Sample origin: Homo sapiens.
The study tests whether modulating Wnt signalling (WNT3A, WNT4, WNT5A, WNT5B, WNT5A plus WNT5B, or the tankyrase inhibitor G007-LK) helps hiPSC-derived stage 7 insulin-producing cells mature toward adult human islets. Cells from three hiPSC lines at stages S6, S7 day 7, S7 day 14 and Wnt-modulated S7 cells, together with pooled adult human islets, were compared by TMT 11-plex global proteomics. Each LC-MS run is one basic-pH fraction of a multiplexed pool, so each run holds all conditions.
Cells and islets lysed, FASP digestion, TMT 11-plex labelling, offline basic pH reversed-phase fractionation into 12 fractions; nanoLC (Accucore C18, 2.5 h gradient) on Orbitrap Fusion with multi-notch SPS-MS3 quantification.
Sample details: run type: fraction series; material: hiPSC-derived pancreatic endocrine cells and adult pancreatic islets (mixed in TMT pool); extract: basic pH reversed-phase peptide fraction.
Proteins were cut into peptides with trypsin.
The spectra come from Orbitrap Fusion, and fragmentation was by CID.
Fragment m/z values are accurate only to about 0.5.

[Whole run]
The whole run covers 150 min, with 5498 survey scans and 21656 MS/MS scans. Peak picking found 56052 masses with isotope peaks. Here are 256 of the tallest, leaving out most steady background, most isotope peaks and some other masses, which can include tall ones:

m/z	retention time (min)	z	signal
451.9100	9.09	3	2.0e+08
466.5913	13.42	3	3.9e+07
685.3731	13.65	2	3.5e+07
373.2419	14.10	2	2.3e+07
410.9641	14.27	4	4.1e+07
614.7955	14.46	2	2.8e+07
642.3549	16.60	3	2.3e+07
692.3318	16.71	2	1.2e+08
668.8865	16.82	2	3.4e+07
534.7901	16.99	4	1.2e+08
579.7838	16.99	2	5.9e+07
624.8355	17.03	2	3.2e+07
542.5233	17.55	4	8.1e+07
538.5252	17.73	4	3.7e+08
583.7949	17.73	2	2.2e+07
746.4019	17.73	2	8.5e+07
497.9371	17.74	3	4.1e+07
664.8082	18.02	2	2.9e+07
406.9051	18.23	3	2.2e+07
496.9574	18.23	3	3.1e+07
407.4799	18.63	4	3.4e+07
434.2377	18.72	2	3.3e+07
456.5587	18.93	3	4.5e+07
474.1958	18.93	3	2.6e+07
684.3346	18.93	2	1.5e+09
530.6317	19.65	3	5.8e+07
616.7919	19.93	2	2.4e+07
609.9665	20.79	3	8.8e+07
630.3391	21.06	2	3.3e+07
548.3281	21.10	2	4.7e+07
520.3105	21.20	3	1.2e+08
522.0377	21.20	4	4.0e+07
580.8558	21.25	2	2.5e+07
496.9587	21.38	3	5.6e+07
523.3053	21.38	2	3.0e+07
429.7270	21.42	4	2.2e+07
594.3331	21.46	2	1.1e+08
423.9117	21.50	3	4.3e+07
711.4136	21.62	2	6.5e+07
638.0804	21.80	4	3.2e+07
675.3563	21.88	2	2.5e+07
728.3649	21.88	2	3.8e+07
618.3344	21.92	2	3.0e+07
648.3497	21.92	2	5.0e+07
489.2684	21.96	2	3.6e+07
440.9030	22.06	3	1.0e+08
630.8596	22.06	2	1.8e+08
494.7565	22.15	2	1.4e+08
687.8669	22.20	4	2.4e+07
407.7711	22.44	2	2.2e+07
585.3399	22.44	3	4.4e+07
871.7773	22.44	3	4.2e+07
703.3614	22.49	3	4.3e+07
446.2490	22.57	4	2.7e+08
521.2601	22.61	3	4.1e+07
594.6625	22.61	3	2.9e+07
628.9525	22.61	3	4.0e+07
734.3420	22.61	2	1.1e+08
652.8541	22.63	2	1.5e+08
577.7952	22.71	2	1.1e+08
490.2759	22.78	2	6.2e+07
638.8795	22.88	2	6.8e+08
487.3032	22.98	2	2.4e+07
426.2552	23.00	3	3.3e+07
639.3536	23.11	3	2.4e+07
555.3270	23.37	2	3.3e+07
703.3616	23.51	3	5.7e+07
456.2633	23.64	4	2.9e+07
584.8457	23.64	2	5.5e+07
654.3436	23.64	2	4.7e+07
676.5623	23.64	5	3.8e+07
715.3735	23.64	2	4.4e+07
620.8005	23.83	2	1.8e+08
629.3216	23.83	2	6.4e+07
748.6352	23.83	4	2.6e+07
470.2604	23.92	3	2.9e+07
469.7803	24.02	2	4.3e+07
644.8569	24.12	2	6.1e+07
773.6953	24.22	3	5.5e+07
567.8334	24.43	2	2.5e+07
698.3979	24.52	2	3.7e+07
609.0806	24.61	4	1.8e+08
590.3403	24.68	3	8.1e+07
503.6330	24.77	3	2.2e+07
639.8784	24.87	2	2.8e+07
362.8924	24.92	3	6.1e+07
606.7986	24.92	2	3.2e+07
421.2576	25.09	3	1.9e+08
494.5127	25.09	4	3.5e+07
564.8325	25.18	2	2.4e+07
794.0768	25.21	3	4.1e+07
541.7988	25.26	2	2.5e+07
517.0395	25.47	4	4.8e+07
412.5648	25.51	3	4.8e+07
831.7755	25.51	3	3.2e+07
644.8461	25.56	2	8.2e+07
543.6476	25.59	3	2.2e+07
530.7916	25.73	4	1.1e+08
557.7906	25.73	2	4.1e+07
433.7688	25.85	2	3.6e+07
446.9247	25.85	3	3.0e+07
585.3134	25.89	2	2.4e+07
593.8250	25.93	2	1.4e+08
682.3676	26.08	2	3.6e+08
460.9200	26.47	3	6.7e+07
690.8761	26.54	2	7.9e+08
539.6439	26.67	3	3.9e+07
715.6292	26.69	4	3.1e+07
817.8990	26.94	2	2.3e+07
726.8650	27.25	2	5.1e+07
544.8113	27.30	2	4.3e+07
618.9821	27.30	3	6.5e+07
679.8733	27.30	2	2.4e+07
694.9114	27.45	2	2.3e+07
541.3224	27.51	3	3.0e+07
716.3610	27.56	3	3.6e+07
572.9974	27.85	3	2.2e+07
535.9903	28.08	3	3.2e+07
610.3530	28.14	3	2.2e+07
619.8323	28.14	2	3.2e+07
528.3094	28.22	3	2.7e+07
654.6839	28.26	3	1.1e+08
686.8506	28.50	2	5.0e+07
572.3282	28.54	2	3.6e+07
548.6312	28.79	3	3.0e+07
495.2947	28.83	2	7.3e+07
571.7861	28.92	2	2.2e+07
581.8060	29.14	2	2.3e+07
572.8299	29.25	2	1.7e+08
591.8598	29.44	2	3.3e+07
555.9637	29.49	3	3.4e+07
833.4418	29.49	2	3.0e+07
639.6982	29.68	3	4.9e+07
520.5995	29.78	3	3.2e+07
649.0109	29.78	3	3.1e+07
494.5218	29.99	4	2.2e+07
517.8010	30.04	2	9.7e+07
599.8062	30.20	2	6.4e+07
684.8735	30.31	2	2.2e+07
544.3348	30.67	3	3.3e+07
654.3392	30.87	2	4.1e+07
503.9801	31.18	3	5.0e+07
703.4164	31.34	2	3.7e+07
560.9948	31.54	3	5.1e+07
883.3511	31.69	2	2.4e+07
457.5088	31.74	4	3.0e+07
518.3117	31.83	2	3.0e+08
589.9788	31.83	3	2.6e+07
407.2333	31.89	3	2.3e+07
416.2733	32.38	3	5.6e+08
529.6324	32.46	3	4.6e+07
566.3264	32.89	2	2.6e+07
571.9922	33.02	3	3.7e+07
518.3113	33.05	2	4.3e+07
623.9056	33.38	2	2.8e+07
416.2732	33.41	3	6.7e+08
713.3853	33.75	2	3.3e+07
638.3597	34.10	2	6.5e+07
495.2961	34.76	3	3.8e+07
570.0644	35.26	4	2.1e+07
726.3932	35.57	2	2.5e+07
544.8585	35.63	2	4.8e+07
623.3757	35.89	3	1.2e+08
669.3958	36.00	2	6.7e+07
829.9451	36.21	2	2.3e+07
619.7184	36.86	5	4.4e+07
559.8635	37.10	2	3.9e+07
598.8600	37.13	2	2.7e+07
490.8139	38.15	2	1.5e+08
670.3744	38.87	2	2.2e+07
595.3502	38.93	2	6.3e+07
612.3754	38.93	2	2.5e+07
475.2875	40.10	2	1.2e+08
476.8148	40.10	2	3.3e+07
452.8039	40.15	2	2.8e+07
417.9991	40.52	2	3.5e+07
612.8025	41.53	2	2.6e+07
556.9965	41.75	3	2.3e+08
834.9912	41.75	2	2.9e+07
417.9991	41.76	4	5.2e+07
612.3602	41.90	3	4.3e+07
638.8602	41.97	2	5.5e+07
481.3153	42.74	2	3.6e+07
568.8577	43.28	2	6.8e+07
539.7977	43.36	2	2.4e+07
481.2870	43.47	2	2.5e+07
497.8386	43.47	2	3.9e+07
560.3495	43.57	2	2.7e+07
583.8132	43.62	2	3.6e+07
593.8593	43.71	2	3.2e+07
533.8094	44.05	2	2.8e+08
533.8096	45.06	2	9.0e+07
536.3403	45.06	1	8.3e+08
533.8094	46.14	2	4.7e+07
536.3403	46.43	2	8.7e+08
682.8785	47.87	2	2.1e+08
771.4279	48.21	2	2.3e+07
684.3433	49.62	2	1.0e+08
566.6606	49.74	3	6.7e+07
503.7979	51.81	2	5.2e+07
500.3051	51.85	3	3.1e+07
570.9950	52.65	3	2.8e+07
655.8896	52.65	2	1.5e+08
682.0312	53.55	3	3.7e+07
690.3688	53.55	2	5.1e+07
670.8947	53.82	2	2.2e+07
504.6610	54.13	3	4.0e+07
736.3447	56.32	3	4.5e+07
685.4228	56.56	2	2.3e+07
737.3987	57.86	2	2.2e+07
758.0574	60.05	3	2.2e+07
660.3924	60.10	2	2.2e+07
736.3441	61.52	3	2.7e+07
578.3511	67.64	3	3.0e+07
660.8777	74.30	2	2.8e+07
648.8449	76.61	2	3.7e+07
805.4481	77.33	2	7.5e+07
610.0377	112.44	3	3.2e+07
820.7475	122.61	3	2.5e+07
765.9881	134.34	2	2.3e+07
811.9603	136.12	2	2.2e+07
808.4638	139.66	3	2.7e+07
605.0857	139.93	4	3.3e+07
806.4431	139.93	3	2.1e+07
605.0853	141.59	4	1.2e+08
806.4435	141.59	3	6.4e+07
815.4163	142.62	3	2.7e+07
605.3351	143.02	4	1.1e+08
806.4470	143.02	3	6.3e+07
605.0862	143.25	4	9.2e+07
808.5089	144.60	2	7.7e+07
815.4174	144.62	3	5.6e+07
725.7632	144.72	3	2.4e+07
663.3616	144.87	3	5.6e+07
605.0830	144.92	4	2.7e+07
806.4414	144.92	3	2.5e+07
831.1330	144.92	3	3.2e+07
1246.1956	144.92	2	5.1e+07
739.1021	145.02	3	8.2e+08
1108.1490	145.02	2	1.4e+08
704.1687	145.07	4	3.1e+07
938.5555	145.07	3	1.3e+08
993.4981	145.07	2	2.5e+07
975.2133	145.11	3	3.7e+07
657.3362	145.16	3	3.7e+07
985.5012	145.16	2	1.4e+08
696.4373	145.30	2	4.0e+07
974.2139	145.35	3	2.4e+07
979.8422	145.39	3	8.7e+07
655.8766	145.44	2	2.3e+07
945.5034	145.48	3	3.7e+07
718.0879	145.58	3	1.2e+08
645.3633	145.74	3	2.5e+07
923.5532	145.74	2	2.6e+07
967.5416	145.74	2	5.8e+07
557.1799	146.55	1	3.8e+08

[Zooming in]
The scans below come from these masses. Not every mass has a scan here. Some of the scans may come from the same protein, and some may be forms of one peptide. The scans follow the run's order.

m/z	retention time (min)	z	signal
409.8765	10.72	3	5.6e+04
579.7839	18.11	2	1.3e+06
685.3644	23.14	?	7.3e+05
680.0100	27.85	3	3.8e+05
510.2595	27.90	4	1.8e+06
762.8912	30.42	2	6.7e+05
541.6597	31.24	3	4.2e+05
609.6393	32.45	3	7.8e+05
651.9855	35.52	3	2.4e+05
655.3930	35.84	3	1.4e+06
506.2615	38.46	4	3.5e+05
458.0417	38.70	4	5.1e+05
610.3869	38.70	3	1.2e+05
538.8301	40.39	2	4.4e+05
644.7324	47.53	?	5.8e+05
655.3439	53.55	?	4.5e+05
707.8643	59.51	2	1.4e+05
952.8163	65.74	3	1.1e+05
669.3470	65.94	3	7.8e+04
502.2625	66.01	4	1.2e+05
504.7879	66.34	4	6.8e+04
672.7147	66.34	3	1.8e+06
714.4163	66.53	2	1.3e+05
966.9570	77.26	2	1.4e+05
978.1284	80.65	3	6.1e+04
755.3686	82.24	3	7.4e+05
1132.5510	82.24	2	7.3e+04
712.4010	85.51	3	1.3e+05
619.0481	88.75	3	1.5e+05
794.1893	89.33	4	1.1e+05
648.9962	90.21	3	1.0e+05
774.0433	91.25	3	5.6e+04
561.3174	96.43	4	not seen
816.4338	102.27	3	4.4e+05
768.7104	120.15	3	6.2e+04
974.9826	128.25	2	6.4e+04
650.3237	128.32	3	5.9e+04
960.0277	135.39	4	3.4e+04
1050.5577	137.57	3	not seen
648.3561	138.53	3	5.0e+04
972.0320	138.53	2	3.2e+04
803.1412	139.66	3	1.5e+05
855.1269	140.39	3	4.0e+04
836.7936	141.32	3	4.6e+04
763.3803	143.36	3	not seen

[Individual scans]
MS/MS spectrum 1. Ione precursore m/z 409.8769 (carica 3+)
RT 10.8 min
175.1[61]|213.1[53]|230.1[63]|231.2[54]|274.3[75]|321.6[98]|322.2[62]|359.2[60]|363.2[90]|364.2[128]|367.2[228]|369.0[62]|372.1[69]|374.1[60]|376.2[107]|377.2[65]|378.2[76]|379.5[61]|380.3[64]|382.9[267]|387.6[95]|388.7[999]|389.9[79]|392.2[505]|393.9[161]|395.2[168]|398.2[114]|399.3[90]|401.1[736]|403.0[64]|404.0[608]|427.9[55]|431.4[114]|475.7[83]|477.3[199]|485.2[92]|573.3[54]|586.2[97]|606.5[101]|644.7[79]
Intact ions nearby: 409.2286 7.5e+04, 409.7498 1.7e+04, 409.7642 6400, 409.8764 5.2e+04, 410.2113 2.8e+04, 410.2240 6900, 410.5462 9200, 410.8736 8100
Marked peaks:
175.1,y1 +R
485.2,y3 +FY
586.2,y4 +T
431.4,y6++ +M[+15.9949]Q
367.2,b1 +[+229.1629]-H
321.6,b3++ +M[+15.9949]Q
372.1,b4++ +T
363.2,b4-H2O++
404.0,precursor-H2O+++
Call: [+229.1629]-HM[+15.9949]QTFYR, outside chance, 25%; alternatively other, favoured, 75%

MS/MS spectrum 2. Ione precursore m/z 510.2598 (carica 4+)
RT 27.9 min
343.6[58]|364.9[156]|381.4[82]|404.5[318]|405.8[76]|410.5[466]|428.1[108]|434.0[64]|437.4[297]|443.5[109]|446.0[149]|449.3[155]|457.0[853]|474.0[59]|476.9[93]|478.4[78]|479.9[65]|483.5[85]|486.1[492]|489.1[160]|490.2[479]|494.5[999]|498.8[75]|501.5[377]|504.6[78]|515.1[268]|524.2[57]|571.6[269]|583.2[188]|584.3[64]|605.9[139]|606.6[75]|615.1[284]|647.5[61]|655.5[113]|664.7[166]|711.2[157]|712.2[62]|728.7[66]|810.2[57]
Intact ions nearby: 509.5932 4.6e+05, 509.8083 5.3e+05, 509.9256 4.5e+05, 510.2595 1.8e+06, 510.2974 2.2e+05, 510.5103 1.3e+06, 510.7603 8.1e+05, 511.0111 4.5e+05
Marked peaks:
583.2,y4
711.2,y5 +Q
810.2,y6 +V
405.8,y6++
449.3,y7++ +S
364.9,b4++
515.1,b6++ +YH
571.6,b7++ +I
381.4,b7+++
615.1,b8++ +S
410.5,b8+++
664.7,b9++ +V
443.5,b9+++
486.1,b10+++ +Q
605.9,b8-H2O++
655.5,b9-H2O++ or y10++
584.3,y4 13C
712.2,y5 13C
Call: [+229.1629]-NRLDYHISVQNM[+15.9949]M[+15.9949]R, secure, 99%

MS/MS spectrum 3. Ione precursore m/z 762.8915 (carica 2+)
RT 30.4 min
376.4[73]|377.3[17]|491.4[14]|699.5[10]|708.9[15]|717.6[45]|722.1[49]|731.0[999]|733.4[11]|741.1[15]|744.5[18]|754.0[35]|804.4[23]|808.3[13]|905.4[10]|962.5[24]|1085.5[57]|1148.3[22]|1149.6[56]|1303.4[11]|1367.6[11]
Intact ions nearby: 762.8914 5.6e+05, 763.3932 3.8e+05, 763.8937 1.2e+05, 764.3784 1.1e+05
Marked peaks:
376.4,y1 +K[+229.1629]
717.6,y4 +PED
804.4,y5 +S
962.5,y7 +GT
808.3,b5
1149.6,b8 +PED
754.0,precursor-H2O++
Call: [+229.1629]-M[+15.9949]WGTSPEDK[+229.1629], secure, 99%

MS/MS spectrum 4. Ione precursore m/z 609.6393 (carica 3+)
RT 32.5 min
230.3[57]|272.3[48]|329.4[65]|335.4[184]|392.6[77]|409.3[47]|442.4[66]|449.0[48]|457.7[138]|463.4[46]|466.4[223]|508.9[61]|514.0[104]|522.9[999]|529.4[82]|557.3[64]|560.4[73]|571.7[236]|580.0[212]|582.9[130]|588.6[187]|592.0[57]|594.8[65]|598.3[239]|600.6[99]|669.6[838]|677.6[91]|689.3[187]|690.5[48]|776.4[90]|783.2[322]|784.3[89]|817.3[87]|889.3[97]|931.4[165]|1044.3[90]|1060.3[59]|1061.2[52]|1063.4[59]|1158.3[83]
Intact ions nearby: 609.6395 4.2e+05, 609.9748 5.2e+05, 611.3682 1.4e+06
Marked peaks:
272.3,y2 +PR
669.6,y6
335.4,y6++
783.2,y7 +N
392.6,y7++
449.0,y8++ +L
560.4,b3 +[+229.1629]-GLC[+57.0215]
689.3,b4 +E
817.3,b5 +Q
409.3,b5++
931.4,b6 +N
466.4,b6++
1044.3,b7 +L
522.9,b7++
1158.3,b8 +N
580.0,b8++
514.0,b7-H2O++
690.5,b4 13C
784.3,y7 13C
Call: [+229.1629]-GLC[+57.0215]EQNLNPDANPR, secure, 99%

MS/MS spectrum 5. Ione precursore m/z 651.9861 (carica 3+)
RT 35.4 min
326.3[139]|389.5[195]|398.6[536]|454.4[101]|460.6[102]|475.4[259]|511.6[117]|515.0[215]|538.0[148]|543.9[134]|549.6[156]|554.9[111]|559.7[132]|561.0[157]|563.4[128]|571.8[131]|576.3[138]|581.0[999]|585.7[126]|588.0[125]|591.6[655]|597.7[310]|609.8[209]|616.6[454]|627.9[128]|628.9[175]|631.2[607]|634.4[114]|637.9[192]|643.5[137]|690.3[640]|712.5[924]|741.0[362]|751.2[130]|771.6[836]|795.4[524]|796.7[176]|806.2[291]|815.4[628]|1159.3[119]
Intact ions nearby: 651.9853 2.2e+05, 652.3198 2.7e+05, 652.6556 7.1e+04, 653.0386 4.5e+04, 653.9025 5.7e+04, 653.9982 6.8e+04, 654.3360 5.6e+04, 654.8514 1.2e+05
Marked peaks:
326.3,y2 +C[+57.0215]F
576.3,y4 +YS
637.9,y8++
751.2,y10++ +PE
454.4,b2 +[+229.1629]-HS
795.4,b5 +PED
398.6,b5++
511.6,b7++ +PE
690.3,b8++ +K[+229.1629]
460.6,b8+++
771.6,b9++ +Y
515.0,b9+++
815.4,b10++ +S
543.9,b10+++
628.9,y8-H2O++
806.2,b10-H2O++
Call: [+229.1629]-HSPEDPEK[+229.1629]YSC[+57.0215]F, secure, 99%

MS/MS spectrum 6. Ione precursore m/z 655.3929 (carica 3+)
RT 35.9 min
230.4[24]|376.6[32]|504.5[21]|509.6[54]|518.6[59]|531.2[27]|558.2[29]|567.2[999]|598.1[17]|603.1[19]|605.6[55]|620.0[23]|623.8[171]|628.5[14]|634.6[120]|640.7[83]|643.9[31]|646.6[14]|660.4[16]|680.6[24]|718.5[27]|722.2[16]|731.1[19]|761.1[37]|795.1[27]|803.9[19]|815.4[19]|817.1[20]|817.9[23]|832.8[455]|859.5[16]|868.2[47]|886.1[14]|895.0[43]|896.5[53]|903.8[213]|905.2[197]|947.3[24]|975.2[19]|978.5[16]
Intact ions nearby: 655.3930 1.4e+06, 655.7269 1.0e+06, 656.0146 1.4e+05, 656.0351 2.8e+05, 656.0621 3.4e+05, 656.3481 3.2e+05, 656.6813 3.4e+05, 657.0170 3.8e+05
Marked peaks:
504.5,y2 +QK[+229.1629]
605.6,y3 +T
718.5,y4 +I
832.8,y5 +N
761.1,y9++
817.9,y10++ +L
531.2,b3 +[+229.1629]-TLS
509.6,b5++ +EK[+229.1629]
567.2,b6++ +N[+0.9840]
623.8,b7++ +N
680.6,b8++ +I
795.1,b10++ +TQ
Call: [+229.1629]-TLSEK[+229.1629]N[+0.9840]NITQK[+229.1629], favoured, 75%; alternatively [+229.1629]-TLSEK[+229.1629]NN[+0.9840]ITQK[+229.1629], outside chance, 20%

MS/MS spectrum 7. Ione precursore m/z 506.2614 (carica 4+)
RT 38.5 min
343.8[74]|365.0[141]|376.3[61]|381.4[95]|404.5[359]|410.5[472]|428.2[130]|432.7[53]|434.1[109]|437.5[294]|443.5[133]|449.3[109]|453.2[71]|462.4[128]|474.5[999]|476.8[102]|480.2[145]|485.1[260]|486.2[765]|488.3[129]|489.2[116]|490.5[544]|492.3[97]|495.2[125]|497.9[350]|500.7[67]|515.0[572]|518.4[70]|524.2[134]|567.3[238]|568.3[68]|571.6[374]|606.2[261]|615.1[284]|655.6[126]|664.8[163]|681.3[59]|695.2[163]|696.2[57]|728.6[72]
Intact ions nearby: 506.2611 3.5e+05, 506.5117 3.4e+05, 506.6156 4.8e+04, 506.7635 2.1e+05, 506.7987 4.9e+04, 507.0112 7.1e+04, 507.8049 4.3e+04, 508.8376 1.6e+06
Relative to scan 2, this peptide measures about 15.99 Da lighter. Shared peaks include that scan's b6++, b7++, b7+++, b8++, b8+++, b9++, b9+++ and b10+++. Moved by the same mass: that scan's y4 to 567.3, y5 to 695.2.
Marked peaks:
453.2,y3 +M[+15.9949]MR
567.3,y4 +N
695.2,y5 +Q
497.9,y8++ +ISV
365.0,b4++
515.0,b6++ +YH
571.6,b7++ +I
381.4,b7+++
615.1,b8++ +S
410.5,b8+++
664.8,b9++ +V
443.5,b9+++
486.2,b10+++ +Q
524.2,b11+++ +N
568.3,y4 13C
696.2,y5 13C
Call: [+229.1629]-NRLDYHISVQNM[+15.9949]MR, uncertain, 55%; alternatively [+229.1629]-NRLDYHISVQNMM[+15.9949]R, uncertain, 40%

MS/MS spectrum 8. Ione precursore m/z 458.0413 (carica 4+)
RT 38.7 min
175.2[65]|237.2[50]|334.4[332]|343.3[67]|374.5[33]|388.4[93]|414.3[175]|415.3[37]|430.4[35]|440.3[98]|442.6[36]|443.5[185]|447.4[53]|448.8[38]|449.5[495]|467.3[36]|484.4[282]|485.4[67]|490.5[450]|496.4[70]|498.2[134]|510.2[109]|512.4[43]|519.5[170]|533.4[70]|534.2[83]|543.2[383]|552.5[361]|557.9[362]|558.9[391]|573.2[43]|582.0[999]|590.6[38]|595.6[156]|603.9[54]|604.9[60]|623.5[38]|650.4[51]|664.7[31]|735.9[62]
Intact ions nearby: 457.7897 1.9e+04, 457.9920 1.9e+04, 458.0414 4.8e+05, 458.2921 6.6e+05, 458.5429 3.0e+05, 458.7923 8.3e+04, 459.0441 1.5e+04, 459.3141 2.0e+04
Marked peaks:
175.2,y1 +R
484.4,y4 +PIV
498.2,y9++
533.4,y10++ +A
582.0,y11++ +P
388.4,y11+++
440.3,y12+++ +R
343.3,b1 +[+229.1629]-I
414.3,b2 +A
334.4,b4++ +PR
490.5,b8++
595.6,b10++ +PI
449.5,b11+++ +R
519.5,b13+++ +PI
552.5,b14+++ +V
623.5,y5-NH3
650.4,b4-NH3
415.3,b2 13C
485.4,y4 13C
Call: [+229.1629]-IAPRPASGPIRPIVR, secure, 99%

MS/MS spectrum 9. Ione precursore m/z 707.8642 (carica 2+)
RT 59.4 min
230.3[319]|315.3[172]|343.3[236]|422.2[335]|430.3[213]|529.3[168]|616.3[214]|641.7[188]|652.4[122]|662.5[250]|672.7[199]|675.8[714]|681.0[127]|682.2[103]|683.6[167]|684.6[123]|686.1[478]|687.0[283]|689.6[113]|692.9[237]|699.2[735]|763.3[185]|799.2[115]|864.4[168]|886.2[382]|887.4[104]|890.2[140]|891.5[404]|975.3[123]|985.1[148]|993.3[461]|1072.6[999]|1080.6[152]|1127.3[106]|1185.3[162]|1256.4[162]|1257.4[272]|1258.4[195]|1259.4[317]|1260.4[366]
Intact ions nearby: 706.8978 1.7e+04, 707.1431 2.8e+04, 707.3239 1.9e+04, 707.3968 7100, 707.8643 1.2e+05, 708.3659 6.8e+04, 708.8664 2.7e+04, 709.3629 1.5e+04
Marked peaks:
422.2,y3 +SC[+57.0215]R
652.4,y5 +TE
799.2,y6 +F
886.2,y7 +S
1072.6,y9 +SV
343.3,b1 +[+229.1629]-I
430.3,b2 +S
529.3,b3 +V
616.3,b4 +S
763.3,b5 +F
864.4,b6 +T
993.3,b7 +E
1080.6,b8 +S
315.3,a1
699.2,precursor-H2O++
887.4,y7 13C
Call: [+229.1629]-ISVSFTESC[+57.0215]R, secure, 99%

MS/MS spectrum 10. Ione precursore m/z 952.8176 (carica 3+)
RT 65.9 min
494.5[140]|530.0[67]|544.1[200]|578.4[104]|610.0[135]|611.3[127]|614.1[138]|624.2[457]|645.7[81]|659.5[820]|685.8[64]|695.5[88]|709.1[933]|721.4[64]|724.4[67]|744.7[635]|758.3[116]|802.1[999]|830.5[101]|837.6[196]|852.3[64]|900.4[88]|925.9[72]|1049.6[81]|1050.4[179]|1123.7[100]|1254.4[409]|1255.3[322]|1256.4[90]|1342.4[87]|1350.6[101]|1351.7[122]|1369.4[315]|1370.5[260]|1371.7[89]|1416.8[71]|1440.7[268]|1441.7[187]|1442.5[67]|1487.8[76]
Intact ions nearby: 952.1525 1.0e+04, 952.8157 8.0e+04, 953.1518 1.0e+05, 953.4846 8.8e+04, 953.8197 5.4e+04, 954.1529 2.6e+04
Marked peaks:
611.3,y4
724.4,y5 +L
852.3,y6 +Q
1254.4,y10
1369.4,y11 +N[+0.9840]
1440.7,y12 +A
494.5,b5++
544.1,b6++ +V
624.2,b7++ +C[+57.0215]
659.5,b8++ +A
1416.8,b9 +V
709.1,b9++
1487.8,b10 +A
744.7,b10++
802.1,b11++ +N[+0.9840]
830.5,b12++ +G
1123.7,b17++
1255.3,y10 13C
1370.5,y11 13C
1441.7,y12 13C
Call: [+229.1629]-QK[+229.1629]GTNVC[+57.0215]AVAN[+0.9840]GGC[+57.0215]QQLC[+57.0215]LYR, secure, 98%

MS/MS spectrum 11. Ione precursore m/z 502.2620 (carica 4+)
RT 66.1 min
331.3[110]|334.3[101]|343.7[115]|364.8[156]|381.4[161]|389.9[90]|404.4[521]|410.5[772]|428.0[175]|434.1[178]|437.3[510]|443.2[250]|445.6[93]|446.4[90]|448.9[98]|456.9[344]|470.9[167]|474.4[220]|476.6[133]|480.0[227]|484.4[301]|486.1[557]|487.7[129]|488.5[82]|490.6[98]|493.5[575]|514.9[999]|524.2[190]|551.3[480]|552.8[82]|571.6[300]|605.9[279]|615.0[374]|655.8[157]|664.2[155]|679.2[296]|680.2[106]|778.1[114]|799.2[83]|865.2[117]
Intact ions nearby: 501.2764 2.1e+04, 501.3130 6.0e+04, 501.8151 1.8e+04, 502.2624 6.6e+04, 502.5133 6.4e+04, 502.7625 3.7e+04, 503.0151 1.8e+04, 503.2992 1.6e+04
Compared with scan 2, the neutral mass is about 31.99 Da lighter. Shared peaks include that scan's b4++, b6++, b7++, b8++, b8+++ and b10+++. Moved by the same mass, divided by the ion's charge: scan 2's y4 to 551.3, y5 to 679.2, y6++ to 389.9.
Marked peaks:
437.3,y3 +MMR
551.3,y4 +N
679.2,y5 +Q
389.9,y6++ +V
364.8,b4++
514.9,b6++ +YH
571.6,b7++ +I
615.0,b8++ +S
410.5,b8+++
486.1,b10+++ +VQ
524.2,b11+++ +N
680.2,y5 13C
Call: [+229.1629]-NRLDYHISVQNMMR, secure, 99%

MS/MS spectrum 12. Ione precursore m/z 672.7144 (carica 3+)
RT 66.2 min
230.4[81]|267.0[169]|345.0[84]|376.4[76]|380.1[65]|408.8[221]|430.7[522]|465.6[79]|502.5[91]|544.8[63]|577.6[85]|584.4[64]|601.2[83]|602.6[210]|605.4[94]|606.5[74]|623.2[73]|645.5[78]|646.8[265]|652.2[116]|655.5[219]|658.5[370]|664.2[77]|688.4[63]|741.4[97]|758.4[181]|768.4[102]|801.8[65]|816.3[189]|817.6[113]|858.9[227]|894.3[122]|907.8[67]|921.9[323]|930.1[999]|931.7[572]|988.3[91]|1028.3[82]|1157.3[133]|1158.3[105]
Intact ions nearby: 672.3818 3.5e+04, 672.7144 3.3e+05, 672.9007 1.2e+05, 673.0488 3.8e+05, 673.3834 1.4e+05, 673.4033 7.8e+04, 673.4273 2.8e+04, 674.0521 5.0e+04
Marked peaks:
758.4,y4
430.7,y5++ +T
988.3,y6 +E
544.8,y7++ +V
601.2,y8++ +L
801.8,y11++ +SWQ
858.9,y12++ +N
688.4,b4
816.3,b5 +Q
408.8,b5++
465.6,b6++ +L
1028.3,b7 +V
1157.3,b8 +E
921.9,b12++
741.4,y4-NH3
1158.3,b8 13C
Call: [+229.1629]-ANSWQLVETPEK[+229.1629]R, secure, 99%

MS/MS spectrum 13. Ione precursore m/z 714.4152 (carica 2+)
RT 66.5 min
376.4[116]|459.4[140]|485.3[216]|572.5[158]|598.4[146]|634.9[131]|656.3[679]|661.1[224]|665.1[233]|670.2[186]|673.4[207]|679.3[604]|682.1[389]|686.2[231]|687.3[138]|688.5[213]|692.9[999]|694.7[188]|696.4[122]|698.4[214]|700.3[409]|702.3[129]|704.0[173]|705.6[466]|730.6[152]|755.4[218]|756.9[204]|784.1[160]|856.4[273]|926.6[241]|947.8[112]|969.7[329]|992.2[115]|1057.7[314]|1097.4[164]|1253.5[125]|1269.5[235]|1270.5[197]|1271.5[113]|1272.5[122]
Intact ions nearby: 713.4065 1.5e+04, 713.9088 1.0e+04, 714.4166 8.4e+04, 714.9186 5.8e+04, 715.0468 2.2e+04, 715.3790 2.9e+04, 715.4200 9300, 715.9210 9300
Marked peaks:
698.4,y6
755.4,y7 +G
856.4,y8 +T
969.7,y9 +L
1097.4,y10 +Q
459.4,b2 +[+229.1629]-TQ
572.5,b3 +L
673.4,b4 +T
730.6,b5 +G
926.6,b7 +PV
1057.7,b8 +M
1253.5,b10 +PV
656.3,b4-NH3
485.3,y4-NH3 or y9++
705.6,precursor-H2O++
Call: [+229.1629]-TQLTGPVMPVR, secure, 99%

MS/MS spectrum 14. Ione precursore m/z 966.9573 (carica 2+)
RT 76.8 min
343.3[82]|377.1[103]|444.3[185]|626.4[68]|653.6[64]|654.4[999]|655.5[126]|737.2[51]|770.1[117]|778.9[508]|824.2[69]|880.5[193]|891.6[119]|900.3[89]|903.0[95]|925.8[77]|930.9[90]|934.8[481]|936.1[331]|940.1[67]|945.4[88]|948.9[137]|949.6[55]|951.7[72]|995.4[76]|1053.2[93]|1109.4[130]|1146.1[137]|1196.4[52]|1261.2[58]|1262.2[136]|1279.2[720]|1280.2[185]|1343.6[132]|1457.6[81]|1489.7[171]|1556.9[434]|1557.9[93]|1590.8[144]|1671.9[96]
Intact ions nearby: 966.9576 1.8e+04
Marked peaks:
377.1,y3 +DQD
737.2,y6 +M[+15.9949]NV
824.2,y7 +S
1053.2,y9 +DN
1279.2,y11 +PE
1489.7,y13 +PL
1590.8,y14 +T
343.3,b1 +[+229.1629]-L
444.3,b2 +T
654.4,b4 +PL
880.5,b6 +PE
995.4,b7 +D
1109.4,b8 +N
1196.4,b9 +S
1343.6,b10 +M[+15.9949]
1457.6,b11 +N
1556.9,b12 +V
1671.9,b13 +D
1261.2,y11-H2O
626.4,a4
655.5,b4 13C
1280.2,y11 13C
1557.9,b12 13C
Call: [+229.1629]-LTPLPEDNSM[+15.9949]NVDQD, secure, 99%

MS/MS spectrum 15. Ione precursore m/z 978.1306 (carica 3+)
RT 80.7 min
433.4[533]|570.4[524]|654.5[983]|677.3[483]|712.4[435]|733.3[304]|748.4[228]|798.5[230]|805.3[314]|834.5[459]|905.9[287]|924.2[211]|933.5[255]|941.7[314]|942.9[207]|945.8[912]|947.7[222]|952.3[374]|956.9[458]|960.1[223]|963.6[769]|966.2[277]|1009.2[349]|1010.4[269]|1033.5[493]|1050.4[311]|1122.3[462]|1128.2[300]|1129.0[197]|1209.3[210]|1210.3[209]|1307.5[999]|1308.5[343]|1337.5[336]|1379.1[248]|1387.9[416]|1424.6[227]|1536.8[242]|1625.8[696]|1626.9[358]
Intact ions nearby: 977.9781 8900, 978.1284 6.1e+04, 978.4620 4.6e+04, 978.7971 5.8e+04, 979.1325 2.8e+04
Marked peaks:
1033.5,y7
805.3,y12++
712.4,b11++
1536.8,b12 +I
941.7,b15-H2O++
Call: [+229.1629]-AAEEC[+57.0215]GYSVQVISM[+15.9949]EPESC[+57.0215]SPK[+229.1629], uncertain, 60%; alternatively other, uncertain, 40%

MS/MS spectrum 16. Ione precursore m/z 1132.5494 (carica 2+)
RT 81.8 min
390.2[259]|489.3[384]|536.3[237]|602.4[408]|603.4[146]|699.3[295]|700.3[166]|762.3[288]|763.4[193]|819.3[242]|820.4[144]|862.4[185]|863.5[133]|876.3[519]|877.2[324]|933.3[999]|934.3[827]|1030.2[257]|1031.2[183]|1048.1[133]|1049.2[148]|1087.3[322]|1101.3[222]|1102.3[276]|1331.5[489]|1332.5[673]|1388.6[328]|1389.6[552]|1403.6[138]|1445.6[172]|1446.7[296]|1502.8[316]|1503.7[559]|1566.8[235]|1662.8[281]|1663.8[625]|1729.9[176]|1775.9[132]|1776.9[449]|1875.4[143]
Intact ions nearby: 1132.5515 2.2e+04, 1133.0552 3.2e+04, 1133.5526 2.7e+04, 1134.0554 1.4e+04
Marked peaks:
536.3,y2 +C[+57.0215]K[+229.1629]
699.3,y3 +Y
862.4,y4 +Y
933.3,y5 +A
1048.1,y6 +D
1388.6,y10
1445.6,y11 +G
1502.8,y12 +G
1662.8,y13 +C[+57.0215]
1775.9,y14 +I
390.2,b1 +[+229.1629]-C[+57.0215]
489.3,b2 +V
602.4,b3 +I
762.3,b4 +C[+57.0215]
819.3,b5 +G
876.3,b6 +G
1331.5,b11
1030.2,b8 or y6-H2O
603.4,b3 13C
700.3,y3 13C
820.4,b5 13C
877.2,b6 13C
Call: [+229.1629]-C[+57.0215]VIC[+57.0215]GGPGVSDAYYC[+57.0215]K[+229.1629], secure, 99%

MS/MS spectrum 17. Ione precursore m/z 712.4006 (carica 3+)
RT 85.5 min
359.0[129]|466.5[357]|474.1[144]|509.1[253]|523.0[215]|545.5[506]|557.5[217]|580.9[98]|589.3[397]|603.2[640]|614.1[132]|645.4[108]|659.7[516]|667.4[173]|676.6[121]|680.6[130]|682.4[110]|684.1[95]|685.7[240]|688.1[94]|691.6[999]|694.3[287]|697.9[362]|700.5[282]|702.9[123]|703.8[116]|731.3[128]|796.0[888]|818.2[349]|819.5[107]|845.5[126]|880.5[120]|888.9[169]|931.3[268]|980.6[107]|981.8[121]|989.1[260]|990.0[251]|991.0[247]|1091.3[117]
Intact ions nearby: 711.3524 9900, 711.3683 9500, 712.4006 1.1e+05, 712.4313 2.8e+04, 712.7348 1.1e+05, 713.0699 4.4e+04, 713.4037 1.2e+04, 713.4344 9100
Marked peaks:
359.0,y3 +LAR
731.3,y7
818.2,y8 +S
1091.3,y10 +C[+57.0215]L
702.9,b8++
796.0,b10++ +AD
845.5,b11++ +V
888.9,b12++ +S
466.5,y9++ or b4++
603.2,y11++ or b6++
659.7,y12++ or b7++
694.3,b8-NH3++ or b8-H2O++
931.3,y9 or b4
Call: [+229.1629]-K[+229.1629]ETNLC[+57.0215]LSADVSLAR, secure, 99%

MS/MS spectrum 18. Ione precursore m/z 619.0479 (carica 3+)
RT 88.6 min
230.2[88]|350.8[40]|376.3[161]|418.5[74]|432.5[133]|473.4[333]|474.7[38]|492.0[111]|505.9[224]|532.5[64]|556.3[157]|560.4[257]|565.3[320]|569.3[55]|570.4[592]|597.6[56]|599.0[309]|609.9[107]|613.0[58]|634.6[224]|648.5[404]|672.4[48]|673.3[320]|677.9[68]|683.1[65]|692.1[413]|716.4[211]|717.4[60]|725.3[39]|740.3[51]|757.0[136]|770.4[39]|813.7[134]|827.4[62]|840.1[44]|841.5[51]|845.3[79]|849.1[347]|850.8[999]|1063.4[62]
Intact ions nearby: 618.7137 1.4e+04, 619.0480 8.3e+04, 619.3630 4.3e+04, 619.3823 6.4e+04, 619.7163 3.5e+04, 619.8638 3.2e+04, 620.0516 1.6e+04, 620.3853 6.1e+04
Marked peaks:
376.3,y1 +K[+229.1629]
473.4,y2 +P
560.4,y3 +S
716.4,y5 +GV
845.3,y6 +E
757.0,y9++ +K[+229.1629]YF
350.8,b2++ +[+229.1629]-IK[+229.1629]
432.5,b3++ +Y
505.9,b4++ +F
570.4,b5++ +E
599.0,b6++ +G
648.5,b7++ +V
692.1,b8++ +S
740.3,b9++ +P
827.4,y6-H2O
569.3,y8-H2O++
613.0,precursor-H2O+++
717.4,y5 13C
Call: [+229.1629]-IK[+229.1629]YFEGVSPK[+229.1629], secure, 99%

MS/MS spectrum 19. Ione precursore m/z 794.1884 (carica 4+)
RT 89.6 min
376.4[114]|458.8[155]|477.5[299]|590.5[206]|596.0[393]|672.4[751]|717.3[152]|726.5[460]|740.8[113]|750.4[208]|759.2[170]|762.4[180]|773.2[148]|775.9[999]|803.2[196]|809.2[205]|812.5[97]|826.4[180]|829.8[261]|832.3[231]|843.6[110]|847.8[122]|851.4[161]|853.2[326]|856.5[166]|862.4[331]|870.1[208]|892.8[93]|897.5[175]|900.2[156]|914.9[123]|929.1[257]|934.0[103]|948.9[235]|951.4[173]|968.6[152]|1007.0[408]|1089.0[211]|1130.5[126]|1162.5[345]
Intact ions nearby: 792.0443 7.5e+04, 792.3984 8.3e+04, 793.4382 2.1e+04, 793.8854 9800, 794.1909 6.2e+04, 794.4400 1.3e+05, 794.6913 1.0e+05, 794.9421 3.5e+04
Marked peaks:
376.4,y1 +K[+229.1629]
477.5,y2 +T
590.5,y3 +I
750.4,y4 +C[+57.0215]
851.4,y5 +T
1130.5,y15++
892.8,b11++
1007.0,b13++ +ND
1089.0,b14++ +Y
726.5,b14+++
1162.5,b15++ +F
862.4,b17+++ +TC[+57.0215]
900.2,b18+++ +I
Call: [+229.1629]-K[+229.1629]AAGEPIK[+229.1629]EGDNDYFTC[+57.0215]ITK[+229.1629], probable, 90%

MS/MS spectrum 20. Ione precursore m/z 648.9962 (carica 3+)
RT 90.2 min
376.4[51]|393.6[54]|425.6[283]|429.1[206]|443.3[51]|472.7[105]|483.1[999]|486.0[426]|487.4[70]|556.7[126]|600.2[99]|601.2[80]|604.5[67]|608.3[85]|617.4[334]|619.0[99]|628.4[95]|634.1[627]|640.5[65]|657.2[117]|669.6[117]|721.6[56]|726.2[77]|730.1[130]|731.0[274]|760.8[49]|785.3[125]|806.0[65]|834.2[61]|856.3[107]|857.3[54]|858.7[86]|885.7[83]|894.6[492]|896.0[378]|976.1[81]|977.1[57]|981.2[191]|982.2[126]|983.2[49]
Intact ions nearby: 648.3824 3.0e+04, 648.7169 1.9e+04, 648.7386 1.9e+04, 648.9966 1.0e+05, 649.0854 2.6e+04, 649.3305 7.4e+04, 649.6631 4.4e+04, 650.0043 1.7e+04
Marked peaks:
608.3,y4
834.2,y6 +PE
981.2,y7 +F
785.3,y10++ +K[+229.1629]DD
425.6,b3++ +[+229.1629]-FK[+229.1629]D
483.1,b4++ +D
556.7,b5++ +F
669.6,b7++ +PE
726.2,b8++ +L
806.0,b9++ +C[+57.0215]
982.2,y7 13C
Call: [+229.1629]-FK[+229.1629]DDFPELC[+57.0215]C[+57.0215]R, secure, 99%

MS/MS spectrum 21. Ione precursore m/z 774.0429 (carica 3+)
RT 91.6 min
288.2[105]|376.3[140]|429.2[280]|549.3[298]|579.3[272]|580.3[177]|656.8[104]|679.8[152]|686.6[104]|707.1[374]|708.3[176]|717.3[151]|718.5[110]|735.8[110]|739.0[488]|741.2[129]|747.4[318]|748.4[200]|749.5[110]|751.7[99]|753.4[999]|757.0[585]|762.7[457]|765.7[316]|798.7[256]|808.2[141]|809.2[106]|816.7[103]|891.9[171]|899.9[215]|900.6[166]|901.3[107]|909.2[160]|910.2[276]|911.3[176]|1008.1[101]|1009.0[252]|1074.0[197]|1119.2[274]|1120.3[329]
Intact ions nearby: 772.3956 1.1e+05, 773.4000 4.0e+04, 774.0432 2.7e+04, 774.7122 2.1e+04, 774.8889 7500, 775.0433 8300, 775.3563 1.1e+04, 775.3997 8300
Marked peaks:
288.2,y2 +IR
579.3,y5 +GSM[+15.9949]
707.1,y6 +Q
808.2,y7 +T
909.2,y8 +T
747.4,b4
910.2,b5 +Y
656.8,b8++ +WTD
757.0,b10++ +VT
899.9,b13++ +TQG
1074.0,b16++ +SM[+15.9949]I
708.3,y6 13C
748.4,b4 13C
911.3,b5 13C
Call: [+229.1629]-EQM[+15.9949]IYWTDVTTQGSM[+15.9949]IR, secure, 99%

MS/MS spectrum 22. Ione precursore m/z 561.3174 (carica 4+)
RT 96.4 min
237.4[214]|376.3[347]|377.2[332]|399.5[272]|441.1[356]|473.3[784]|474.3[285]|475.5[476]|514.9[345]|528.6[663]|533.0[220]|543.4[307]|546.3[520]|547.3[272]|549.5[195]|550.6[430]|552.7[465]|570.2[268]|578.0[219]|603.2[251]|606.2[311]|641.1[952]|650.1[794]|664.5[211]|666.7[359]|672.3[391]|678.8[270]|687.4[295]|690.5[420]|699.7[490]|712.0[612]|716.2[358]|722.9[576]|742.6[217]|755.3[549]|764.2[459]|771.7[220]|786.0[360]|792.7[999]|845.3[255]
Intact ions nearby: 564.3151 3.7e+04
Marked peaks:
546.3,y4
845.3,y7 +EGL
528.6,b7++
578.0,b8++ +V
650.1,b10++ +GS
699.7,b11++ +V
764.2,b12++ +E
792.7,b13++ +G
716.2,y6 or y13++
Call: [+229.1629]-RITIVENVGSVEGLAYHR, secure, 98%

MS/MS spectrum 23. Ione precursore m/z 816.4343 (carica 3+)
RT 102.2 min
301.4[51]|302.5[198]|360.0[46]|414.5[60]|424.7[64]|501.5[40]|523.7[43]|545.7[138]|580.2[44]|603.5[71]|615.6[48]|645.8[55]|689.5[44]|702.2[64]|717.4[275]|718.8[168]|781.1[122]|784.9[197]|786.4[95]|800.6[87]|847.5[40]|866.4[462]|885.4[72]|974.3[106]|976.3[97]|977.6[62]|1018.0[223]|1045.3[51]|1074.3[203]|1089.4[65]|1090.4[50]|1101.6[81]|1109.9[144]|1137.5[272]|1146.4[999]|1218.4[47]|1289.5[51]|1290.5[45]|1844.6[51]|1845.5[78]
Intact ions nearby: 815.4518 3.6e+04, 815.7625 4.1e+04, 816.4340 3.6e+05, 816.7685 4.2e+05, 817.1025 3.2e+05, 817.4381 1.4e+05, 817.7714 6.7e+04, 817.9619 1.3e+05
Marked peaks:
603.5,y3 +K[+229.1629]AR
302.5,y3++
718.8,y4 +D
360.0,y4++
847.5,y5 +E
976.3,y6 +E
1289.5,y9 +AEI
645.8,y9++
702.2,y10++ +L
866.4,y13++ +PAC[+57.0215]
974.3,y15++ +SE
1018.0,y16++ +S
1074.3,y17++ +L
301.4,b1 +[+229.1629]-A
414.5,b2 +L
501.5,b3 +S
717.4,b5 +SE
885.4,b7 +PA
1045.3,b8 +C[+57.0215]
580.2,b9++ +L
615.6,b10++ +A
1101.6,b16++
1137.5,b17++ +A
689.5,a5
786.4,a6
545.7,y12+++ or y7++
1290.5,y9 13C
Call: [+229.1629]-ALSSEPAC[+57.0215]LAEIEEDK[+229.1629]AR, secure, 99%

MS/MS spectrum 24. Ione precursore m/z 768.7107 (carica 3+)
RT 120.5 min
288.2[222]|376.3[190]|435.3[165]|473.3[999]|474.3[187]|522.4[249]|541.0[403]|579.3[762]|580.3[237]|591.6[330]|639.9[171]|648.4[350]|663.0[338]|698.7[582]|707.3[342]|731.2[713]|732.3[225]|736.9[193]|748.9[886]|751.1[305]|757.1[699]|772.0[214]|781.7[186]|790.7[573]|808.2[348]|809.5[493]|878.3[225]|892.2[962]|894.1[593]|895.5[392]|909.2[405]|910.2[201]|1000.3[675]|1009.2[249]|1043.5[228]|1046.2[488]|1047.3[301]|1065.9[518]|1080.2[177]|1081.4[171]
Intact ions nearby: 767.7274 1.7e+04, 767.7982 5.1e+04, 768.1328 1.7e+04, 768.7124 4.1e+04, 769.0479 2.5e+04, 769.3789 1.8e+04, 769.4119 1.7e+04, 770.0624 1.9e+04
Against scan 21, the neutral mass is about 16.00 Da lighter. The peaks in common include scan 21's y2, y5, y6 and y7. Moved by the same mass, divided by the ion's charge: that scan's b4 to 731.2, b5 to 894.1, b10++ to 748.9, b13++ to 892.2, b16++ to 1065.9.
Marked peaks:
288.2,y2 +IR
435.3,y3 +M[+15.9949]
579.3,y5 +GS
707.3,y6 +Q
808.2,y7 +T
731.2,b4
894.1,b5 +Y
1080.2,b6 +W
698.7,b9++ +TDV
748.9,b10++ +T
892.2,b13++ +TQG
1009.2,b15++ +SM[+15.9949]
1065.9,b16++ +I
639.9,b8-H2O++
909.2,y15++ or y8
580.3,y5 13C
732.3,b4 13C
Call: [+229.1629]-EQMIYWTDVTTQGSM[+15.9949]IR, secure, 99%

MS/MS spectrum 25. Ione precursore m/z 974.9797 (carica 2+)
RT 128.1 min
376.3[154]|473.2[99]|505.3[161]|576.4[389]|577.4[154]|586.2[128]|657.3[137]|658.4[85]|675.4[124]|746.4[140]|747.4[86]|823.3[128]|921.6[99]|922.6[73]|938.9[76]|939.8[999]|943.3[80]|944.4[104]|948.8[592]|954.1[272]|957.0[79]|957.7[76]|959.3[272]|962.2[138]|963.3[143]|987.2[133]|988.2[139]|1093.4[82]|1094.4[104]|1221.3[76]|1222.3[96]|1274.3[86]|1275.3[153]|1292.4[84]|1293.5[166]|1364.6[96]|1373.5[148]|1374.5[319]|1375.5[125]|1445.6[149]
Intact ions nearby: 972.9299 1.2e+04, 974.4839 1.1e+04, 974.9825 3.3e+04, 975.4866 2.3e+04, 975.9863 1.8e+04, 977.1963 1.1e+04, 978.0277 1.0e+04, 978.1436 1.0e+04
Marked peaks:
376.3,y1 +K[+229.1629]
505.3,y2 +E
576.4,y3 +A
675.4,y4 +V
746.4,y5 +A
473.2,b4
586.2,b5 +L
657.3,b6 +A
1274.3,b12
1373.5,b13 +V
577.4,y3 13C
747.4,y5 13C
Call: [+42.0106]-M[+15.9949]DPALAAQMSEAVAEK[+229.1629], secure, 99%

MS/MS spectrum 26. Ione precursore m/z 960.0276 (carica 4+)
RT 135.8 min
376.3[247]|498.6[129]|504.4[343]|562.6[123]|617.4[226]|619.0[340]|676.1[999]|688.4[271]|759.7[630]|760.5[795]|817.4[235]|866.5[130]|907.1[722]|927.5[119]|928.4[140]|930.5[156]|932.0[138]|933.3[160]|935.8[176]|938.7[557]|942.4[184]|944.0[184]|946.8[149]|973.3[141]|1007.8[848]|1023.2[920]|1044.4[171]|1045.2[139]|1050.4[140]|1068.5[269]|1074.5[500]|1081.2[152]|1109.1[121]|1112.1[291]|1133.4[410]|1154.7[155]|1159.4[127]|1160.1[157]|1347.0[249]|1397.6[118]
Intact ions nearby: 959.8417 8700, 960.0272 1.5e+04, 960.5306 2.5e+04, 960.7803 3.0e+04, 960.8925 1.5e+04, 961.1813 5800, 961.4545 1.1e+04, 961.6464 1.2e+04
Marked peaks:
376.3,y1 +K[+229.1629]
504.4,y2 +Q
617.4,y3 +L
688.4,y4 +A
817.4,y5 +E
930.5,y6 +L
1044.4,y7 +N
946.8,y16++
498.6,b5++
562.6,b6++ +Q
619.0,b7++ +L
676.1,b8++ +N
759.7,b10++ +PA
866.5,b12++ +PD
1023.2,b16++
1109.1,b18++ +N[+0.9840]G
1347.0,b23++
1397.6,b24++ +T
1160.1,y21++ or b19++
1045.2,y7 13C
Call: [+229.1629]-K[+229.1629]PTPIQLNPAPDGSAVN[+0.9840]GTSSAETNLEALQK[+229.1629], probable, 90%

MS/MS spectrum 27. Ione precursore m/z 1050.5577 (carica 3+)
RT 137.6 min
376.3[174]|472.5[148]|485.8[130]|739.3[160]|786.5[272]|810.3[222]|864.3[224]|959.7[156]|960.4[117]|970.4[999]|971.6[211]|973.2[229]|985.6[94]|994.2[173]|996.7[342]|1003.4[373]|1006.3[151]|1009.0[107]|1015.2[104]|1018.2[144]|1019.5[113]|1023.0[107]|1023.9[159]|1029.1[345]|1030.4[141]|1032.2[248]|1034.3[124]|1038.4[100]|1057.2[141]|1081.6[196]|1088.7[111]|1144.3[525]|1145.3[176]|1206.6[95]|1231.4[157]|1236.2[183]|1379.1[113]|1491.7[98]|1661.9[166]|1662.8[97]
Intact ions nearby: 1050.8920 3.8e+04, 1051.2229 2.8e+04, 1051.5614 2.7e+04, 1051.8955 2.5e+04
Marked peaks:
376.3,y1 +K[+229.1629]
786.5,y5
970.4,y7 +PS
485.8,y7++
1206.6,y21++
739.3,b5
810.3,b6 +A
973.2,b7 +Y
1030.4,b8 +G
1491.7,b12
1661.9,b14 +GI
959.7,b16++ +QE
864.3,y15-H2O++
1081.6,b19-H2O++
1003.4,y17++ or b17++
1144.3,b9 or y9
1231.4,y10 or b22++
971.6,y7 13C
1662.8,b14 13C
Call: [+229.1629]-QNPGLAYGNPYSGIQESSSPSPLSIK[+229.1629], secure, 99%

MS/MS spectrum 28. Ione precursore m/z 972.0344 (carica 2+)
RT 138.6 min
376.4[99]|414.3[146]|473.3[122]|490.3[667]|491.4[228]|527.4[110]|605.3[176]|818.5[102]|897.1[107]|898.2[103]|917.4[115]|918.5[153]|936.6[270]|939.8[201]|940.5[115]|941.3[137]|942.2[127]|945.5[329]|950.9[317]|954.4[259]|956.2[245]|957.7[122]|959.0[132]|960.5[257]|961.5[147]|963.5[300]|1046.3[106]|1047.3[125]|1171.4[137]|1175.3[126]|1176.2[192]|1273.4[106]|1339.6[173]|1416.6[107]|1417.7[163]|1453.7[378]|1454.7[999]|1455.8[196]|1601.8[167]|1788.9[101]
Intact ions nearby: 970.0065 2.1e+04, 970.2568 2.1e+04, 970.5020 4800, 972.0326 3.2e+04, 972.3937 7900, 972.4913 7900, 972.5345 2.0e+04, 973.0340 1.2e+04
Marked peaks:
376.4,y1 +K[+229.1629]
490.3,y2 +N
605.3,y3 +N[+0.9840]
1416.6,y10
414.3,b2 +[+229.1629]-LA
527.4,b3 +L
818.5,b6 +GSF
917.4,b7 +V
1453.7,b11
473.3,y2-NH3
491.4,y2 13C
Call: [+229.1629]-LALGSFVEEYN[+0.9840]NK[+229.1629], secure, 98%

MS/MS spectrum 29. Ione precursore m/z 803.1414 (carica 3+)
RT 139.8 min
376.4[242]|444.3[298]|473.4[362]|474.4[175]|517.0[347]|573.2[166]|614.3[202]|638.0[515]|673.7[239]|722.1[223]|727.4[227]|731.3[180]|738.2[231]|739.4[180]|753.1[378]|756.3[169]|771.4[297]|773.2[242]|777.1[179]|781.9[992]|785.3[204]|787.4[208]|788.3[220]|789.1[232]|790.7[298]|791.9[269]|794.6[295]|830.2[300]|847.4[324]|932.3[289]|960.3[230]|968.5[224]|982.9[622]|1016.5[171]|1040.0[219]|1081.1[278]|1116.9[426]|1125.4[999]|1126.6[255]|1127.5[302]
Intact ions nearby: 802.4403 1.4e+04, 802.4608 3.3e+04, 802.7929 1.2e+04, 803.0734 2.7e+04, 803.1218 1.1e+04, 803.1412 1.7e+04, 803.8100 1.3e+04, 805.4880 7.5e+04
Marked peaks:
376.4,y1 +K[+229.1629]
847.4,y3 +NK[+229.1629]
790.7,y9++
982.9,y13++
1040.0,y14++ +D
444.3,b2 +[+229.1629]-VD
614.3,b4 +GL
727.4,b5 +L
1016.5,b14++
473.4,a3
Call: [+229.1629]-VDGLLTC[+57.0215]C[+57.0215]SVLINK[+229.1629]K[+229.1629], secure, 99%

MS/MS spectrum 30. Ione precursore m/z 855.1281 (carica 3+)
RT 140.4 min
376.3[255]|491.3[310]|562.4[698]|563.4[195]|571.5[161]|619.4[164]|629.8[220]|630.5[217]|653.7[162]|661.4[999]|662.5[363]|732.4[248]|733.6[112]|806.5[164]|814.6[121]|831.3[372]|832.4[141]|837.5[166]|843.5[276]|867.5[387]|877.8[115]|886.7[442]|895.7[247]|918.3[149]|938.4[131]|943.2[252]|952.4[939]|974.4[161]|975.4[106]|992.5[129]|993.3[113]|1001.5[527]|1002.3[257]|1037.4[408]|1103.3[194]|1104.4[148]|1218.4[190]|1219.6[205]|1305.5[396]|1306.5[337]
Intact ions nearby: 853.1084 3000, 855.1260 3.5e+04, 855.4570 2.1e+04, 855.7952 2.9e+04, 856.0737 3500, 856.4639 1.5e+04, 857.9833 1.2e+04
Marked peaks:
376.3,y1 +K[+229.1629]
491.3,y2 +D
562.4,y3 +A
661.4,y4 +V
918.3,y7 +SGI
629.8,y10++ +PDQ
619.4,b3 +[+229.1629]-YLL
732.4,b4 +L
974.4,b7 +GNA
1103.3,b8 +E
1218.4,b9 +D
1305.5,b10 +S
653.7,b10++
895.7,b15++
952.4,b16++ +I
1001.5,b17++ +V
1037.4,b18++ +A
886.7,b15-H2O++
943.2,b16-H2O++
992.5,b17-H2O++
831.3,y6 or y14++
563.4,y3 13C
662.5,y4 13C
733.6,b4 13C
975.4,b7 13C
1104.4,b8 13C
1306.5,b10 13C
Call: [+229.1629]-YLLLGNAEDSPDQSGIVADK[+229.1629], secure, 99%

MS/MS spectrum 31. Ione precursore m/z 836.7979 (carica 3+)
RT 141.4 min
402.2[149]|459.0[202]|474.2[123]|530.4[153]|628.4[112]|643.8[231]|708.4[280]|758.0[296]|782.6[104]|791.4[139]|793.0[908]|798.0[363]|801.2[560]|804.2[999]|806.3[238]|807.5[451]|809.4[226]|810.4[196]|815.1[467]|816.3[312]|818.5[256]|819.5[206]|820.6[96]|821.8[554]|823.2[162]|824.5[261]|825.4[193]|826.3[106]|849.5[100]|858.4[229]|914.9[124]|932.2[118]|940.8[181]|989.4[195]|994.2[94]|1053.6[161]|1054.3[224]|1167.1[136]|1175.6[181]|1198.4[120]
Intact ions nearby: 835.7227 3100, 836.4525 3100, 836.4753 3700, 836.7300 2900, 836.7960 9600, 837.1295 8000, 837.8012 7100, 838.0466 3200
Marked peaks:
402.2,y3 +NIR
459.0,b4++
643.8,b7++ +LQE
708.4,b8++ +E
758.0,b9++ +V
858.4,b11++ +SN
914.9,b12++ +L
1054.3,b14++ +YN[+0.9840]
849.5,b11-H2O++
Call: [+229.1629]-TIK[+229.1629]DLQEEVSNLYN[+0.9840]NIR, favoured, 80%; alternatively [+229.1629]-TIK[+229.1629]DLQEEVSNLYNNIR at M+1, outside chance, 5%; alternatively [+229.1629]-TIK[+229.1629]DLQEEVSNLYNNIR[+0.9840], outside chance, 5%

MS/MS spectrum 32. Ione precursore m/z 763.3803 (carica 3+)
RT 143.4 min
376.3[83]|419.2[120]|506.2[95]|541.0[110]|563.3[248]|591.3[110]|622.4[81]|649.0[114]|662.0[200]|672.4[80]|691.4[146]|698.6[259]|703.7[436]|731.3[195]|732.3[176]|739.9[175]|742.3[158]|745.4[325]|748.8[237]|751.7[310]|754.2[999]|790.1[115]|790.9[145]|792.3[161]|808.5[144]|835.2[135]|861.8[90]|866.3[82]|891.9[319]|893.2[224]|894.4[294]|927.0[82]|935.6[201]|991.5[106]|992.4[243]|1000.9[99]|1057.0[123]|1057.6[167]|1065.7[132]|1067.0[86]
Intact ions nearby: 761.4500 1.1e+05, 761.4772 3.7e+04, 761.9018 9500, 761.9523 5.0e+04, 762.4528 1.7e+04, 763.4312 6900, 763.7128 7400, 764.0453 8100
Relative to scan 24, this peptide measures about 15.99 Da lighter. Recurring here: scan 24's b4, b5, b9++, b10++ and b13++. Moved by the same mass, divided by the ion's charge: scan 24's b15++ to 1000.9, b16++ to 1057.6, y3 to 419.2, y5 to 563.3, y6 to 691.4.
Marked peaks:
419.2,y3 +MIR
506.2,y4 +S
563.3,y5 +G
691.4,y6 +Q
792.3,y7 +T
992.4,y9 +VT
731.3,b4
894.4,b5 +Y
649.0,b8++ +WTD
698.6,b9++ +V
748.8,b10++ +T
891.9,b13++ +TQG
935.6,b14++ +S
1000.9,b15++ +M
1057.6,b16++ +I
739.9,b10-H2O++
866.3,a5
Call: [+229.1629]-EQMIYWTDVTTQGSMIR, secure, 99%

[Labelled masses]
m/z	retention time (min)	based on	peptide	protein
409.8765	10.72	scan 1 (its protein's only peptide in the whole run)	[+229.1629]-HM[+15.9949]QTFYR (only a guess)	DBR1, if the peptide is right (rests on one peptide)
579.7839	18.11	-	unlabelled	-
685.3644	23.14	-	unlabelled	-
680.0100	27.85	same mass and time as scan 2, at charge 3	[+229.1629]-NRLDYHISVQNM[+15.9949]M[+15.9949]R	ATP5PB
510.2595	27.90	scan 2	[+229.1629]-NRLDYHISVQNM[+15.9949]M[+15.9949]R	ATP5PB
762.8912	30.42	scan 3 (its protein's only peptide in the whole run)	[+229.1629]-M[+15.9949]WGTSPEDK[+229.1629]	PCIF1 (rests on one peptide)
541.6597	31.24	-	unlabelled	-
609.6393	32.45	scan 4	[+229.1629]-GLC[+57.0215]EQNLNPDANPR	DLGAP4
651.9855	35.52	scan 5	[+229.1629]-HSPEDPEK[+229.1629]YSC[+57.0215]F	PRKDC
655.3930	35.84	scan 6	[+229.1629]-TLSEK[+229.1629]N[+0.9840]NITQK[+229.1629] (site uncertain)	PRKDC
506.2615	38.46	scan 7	[+229.1629]-NRLDYHISVQNM[+15.9949]MR (site uncertain)	ATP5PB
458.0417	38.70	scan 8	[+229.1629]-IAPRPASGPIRPIVR	RPL13
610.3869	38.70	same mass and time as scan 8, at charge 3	[+229.1629]-IAPRPASGPIRPIVR	RPL13
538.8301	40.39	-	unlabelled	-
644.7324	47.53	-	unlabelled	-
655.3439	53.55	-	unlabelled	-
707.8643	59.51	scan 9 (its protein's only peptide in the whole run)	[+229.1629]-ISVSFTESC[+57.0215]R	DGCR8 (rests on one peptide)
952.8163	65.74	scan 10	[+229.1629]-QK[+229.1629]GTNVC[+57.0215]AVAN[+0.9840]GGC[+57.0215]QQLC[+57.0215]LYR	LRP1
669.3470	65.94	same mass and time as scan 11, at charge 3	[+229.1629]-NRLDYHISVQNMMR	ATP5PB
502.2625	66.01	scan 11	[+229.1629]-NRLDYHISVQNMMR	ATP5PB
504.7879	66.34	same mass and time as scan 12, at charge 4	[+229.1629]-ANSWQLVETPEK[+229.1629]R	DLGAP4
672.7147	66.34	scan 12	[+229.1629]-ANSWQLVETPEK[+229.1629]R	DLGAP4
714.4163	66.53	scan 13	[+229.1629]-TQLTGPVMPVR	RPL13
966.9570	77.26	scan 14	[+229.1629]-LTPLPEDNSM[+15.9949]NVDQD	PRKDC
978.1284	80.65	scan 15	[+229.1629]-AAEEC[+57.0215]GYSVQVISM[+15.9949]EPESC[+57.0215]SPK[+229.1629] (uncertain)	GSTCD, if the peptide is right
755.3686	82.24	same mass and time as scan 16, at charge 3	[+229.1629]-C[+57.0215]VIC[+57.0215]GGPGVSDAYYC[+57.0215]K[+229.1629]	PHF5A
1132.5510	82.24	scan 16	[+229.1629]-C[+57.0215]VIC[+57.0215]GGPGVSDAYYC[+57.0215]K[+229.1629]	PHF5A
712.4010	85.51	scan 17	[+229.1629]-K[+229.1629]ETNLC[+57.0215]LSADVSLAR	UMPS
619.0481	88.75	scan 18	[+229.1629]-IK[+229.1629]YFEGVSPK[+229.1629]	PRKDC
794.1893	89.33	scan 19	[+229.1629]-K[+229.1629]AAGEPIK[+229.1629]EGDNDYFTC[+57.0215]ITK[+229.1629]	DNAJC2
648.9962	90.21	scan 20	[+229.1629]-FK[+229.1629]DDFPELC[+57.0215]C[+57.0215]R	ATR
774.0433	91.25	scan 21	[+229.1629]-EQM[+15.9949]IYWTDVTTQGSM[+15.9949]IR	LRP1
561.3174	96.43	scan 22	[+229.1629]-RITIVENVGSVEGLAYHR	LRP1
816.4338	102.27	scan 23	[+229.1629]-ALSSEPAC[+57.0215]LAEIEEDK[+229.1629]AR	PRKDC
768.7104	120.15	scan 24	[+229.1629]-EQMIYWTDVTTQGSM[+15.9949]IR	LRP1
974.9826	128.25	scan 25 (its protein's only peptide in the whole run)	[+42.0106]-M[+15.9949]DPALAAQMSEAVAEK[+229.1629]	STARD5 (rests on one peptide)
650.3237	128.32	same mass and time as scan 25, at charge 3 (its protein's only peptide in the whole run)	[+42.0106]-M[+15.9949]DPALAAQMSEAVAEK[+229.1629]	STARD5 (rests on one peptide)
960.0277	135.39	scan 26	[+229.1629]-K[+229.1629]PTPIQLNPAPDGSAVN[+0.9840]GTSSAETNLEALQK[+229.1629]	MAP2K1
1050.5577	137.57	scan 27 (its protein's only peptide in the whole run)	[+229.1629]-QNPGLAYGNPYSGIQESSSPSPLSIK[+229.1629]	CALCOCO2 (rests on one peptide)
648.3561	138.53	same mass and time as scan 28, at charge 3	[+229.1629]-LALGSFVEEYN[+0.9840]NK[+229.1629]	DCAF7
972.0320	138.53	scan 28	[+229.1629]-LALGSFVEEYN[+0.9840]NK[+229.1629]	DCAF7
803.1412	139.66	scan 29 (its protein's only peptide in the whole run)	[+229.1629]-VDGLLTC[+57.0215]C[+57.0215]SVLINK[+229.1629]K[+229.1629]	DDAH1 (rests on one peptide)
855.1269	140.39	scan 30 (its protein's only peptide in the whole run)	[+229.1629]-YLLLGNAEDSPDQSGIVADK[+229.1629]	NTN1 (rests on one peptide)
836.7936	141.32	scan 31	[+229.1629]-TIK[+229.1629]DLQEEVSNLYN[+0.9840]NIR (modification uncertain)	UFL1
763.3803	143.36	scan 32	[+229.1629]-EQMIYWTDVTTQGSMIR	LRP1

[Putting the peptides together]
- Scans 4 and 12: 2 peptides of Disks large-associated protein 4 (DLGAP4, Q9Y2H0). These scans cover residues 862-875 and 907-919 of its 992 residues.
- Scans 5, 6, 14, 18 and 23: 5 peptides of DNA-dependent protein kinase catalytic subunit (PRKDC, P78527). These scans cover residues 680-689, 693-704, 2825-2835, 3197-3211 and 3340-3357 of its 4128 residues.
- Scans 8 and 13: 2 peptides of Large ribosomal subunit protein eL13 (RPL13, P26373). These scans cover residues 46-60 and 148-158 of its 211 residues.
- Scans 10, 21, 22, 24 and 32: 3 peptides of Prolow-density lipoprotein receptor-related protein 1 (LRP1, Q07954). These scans cover residues 2153-2173, 2275-2292 and 3068-3084 of its 4544 residues.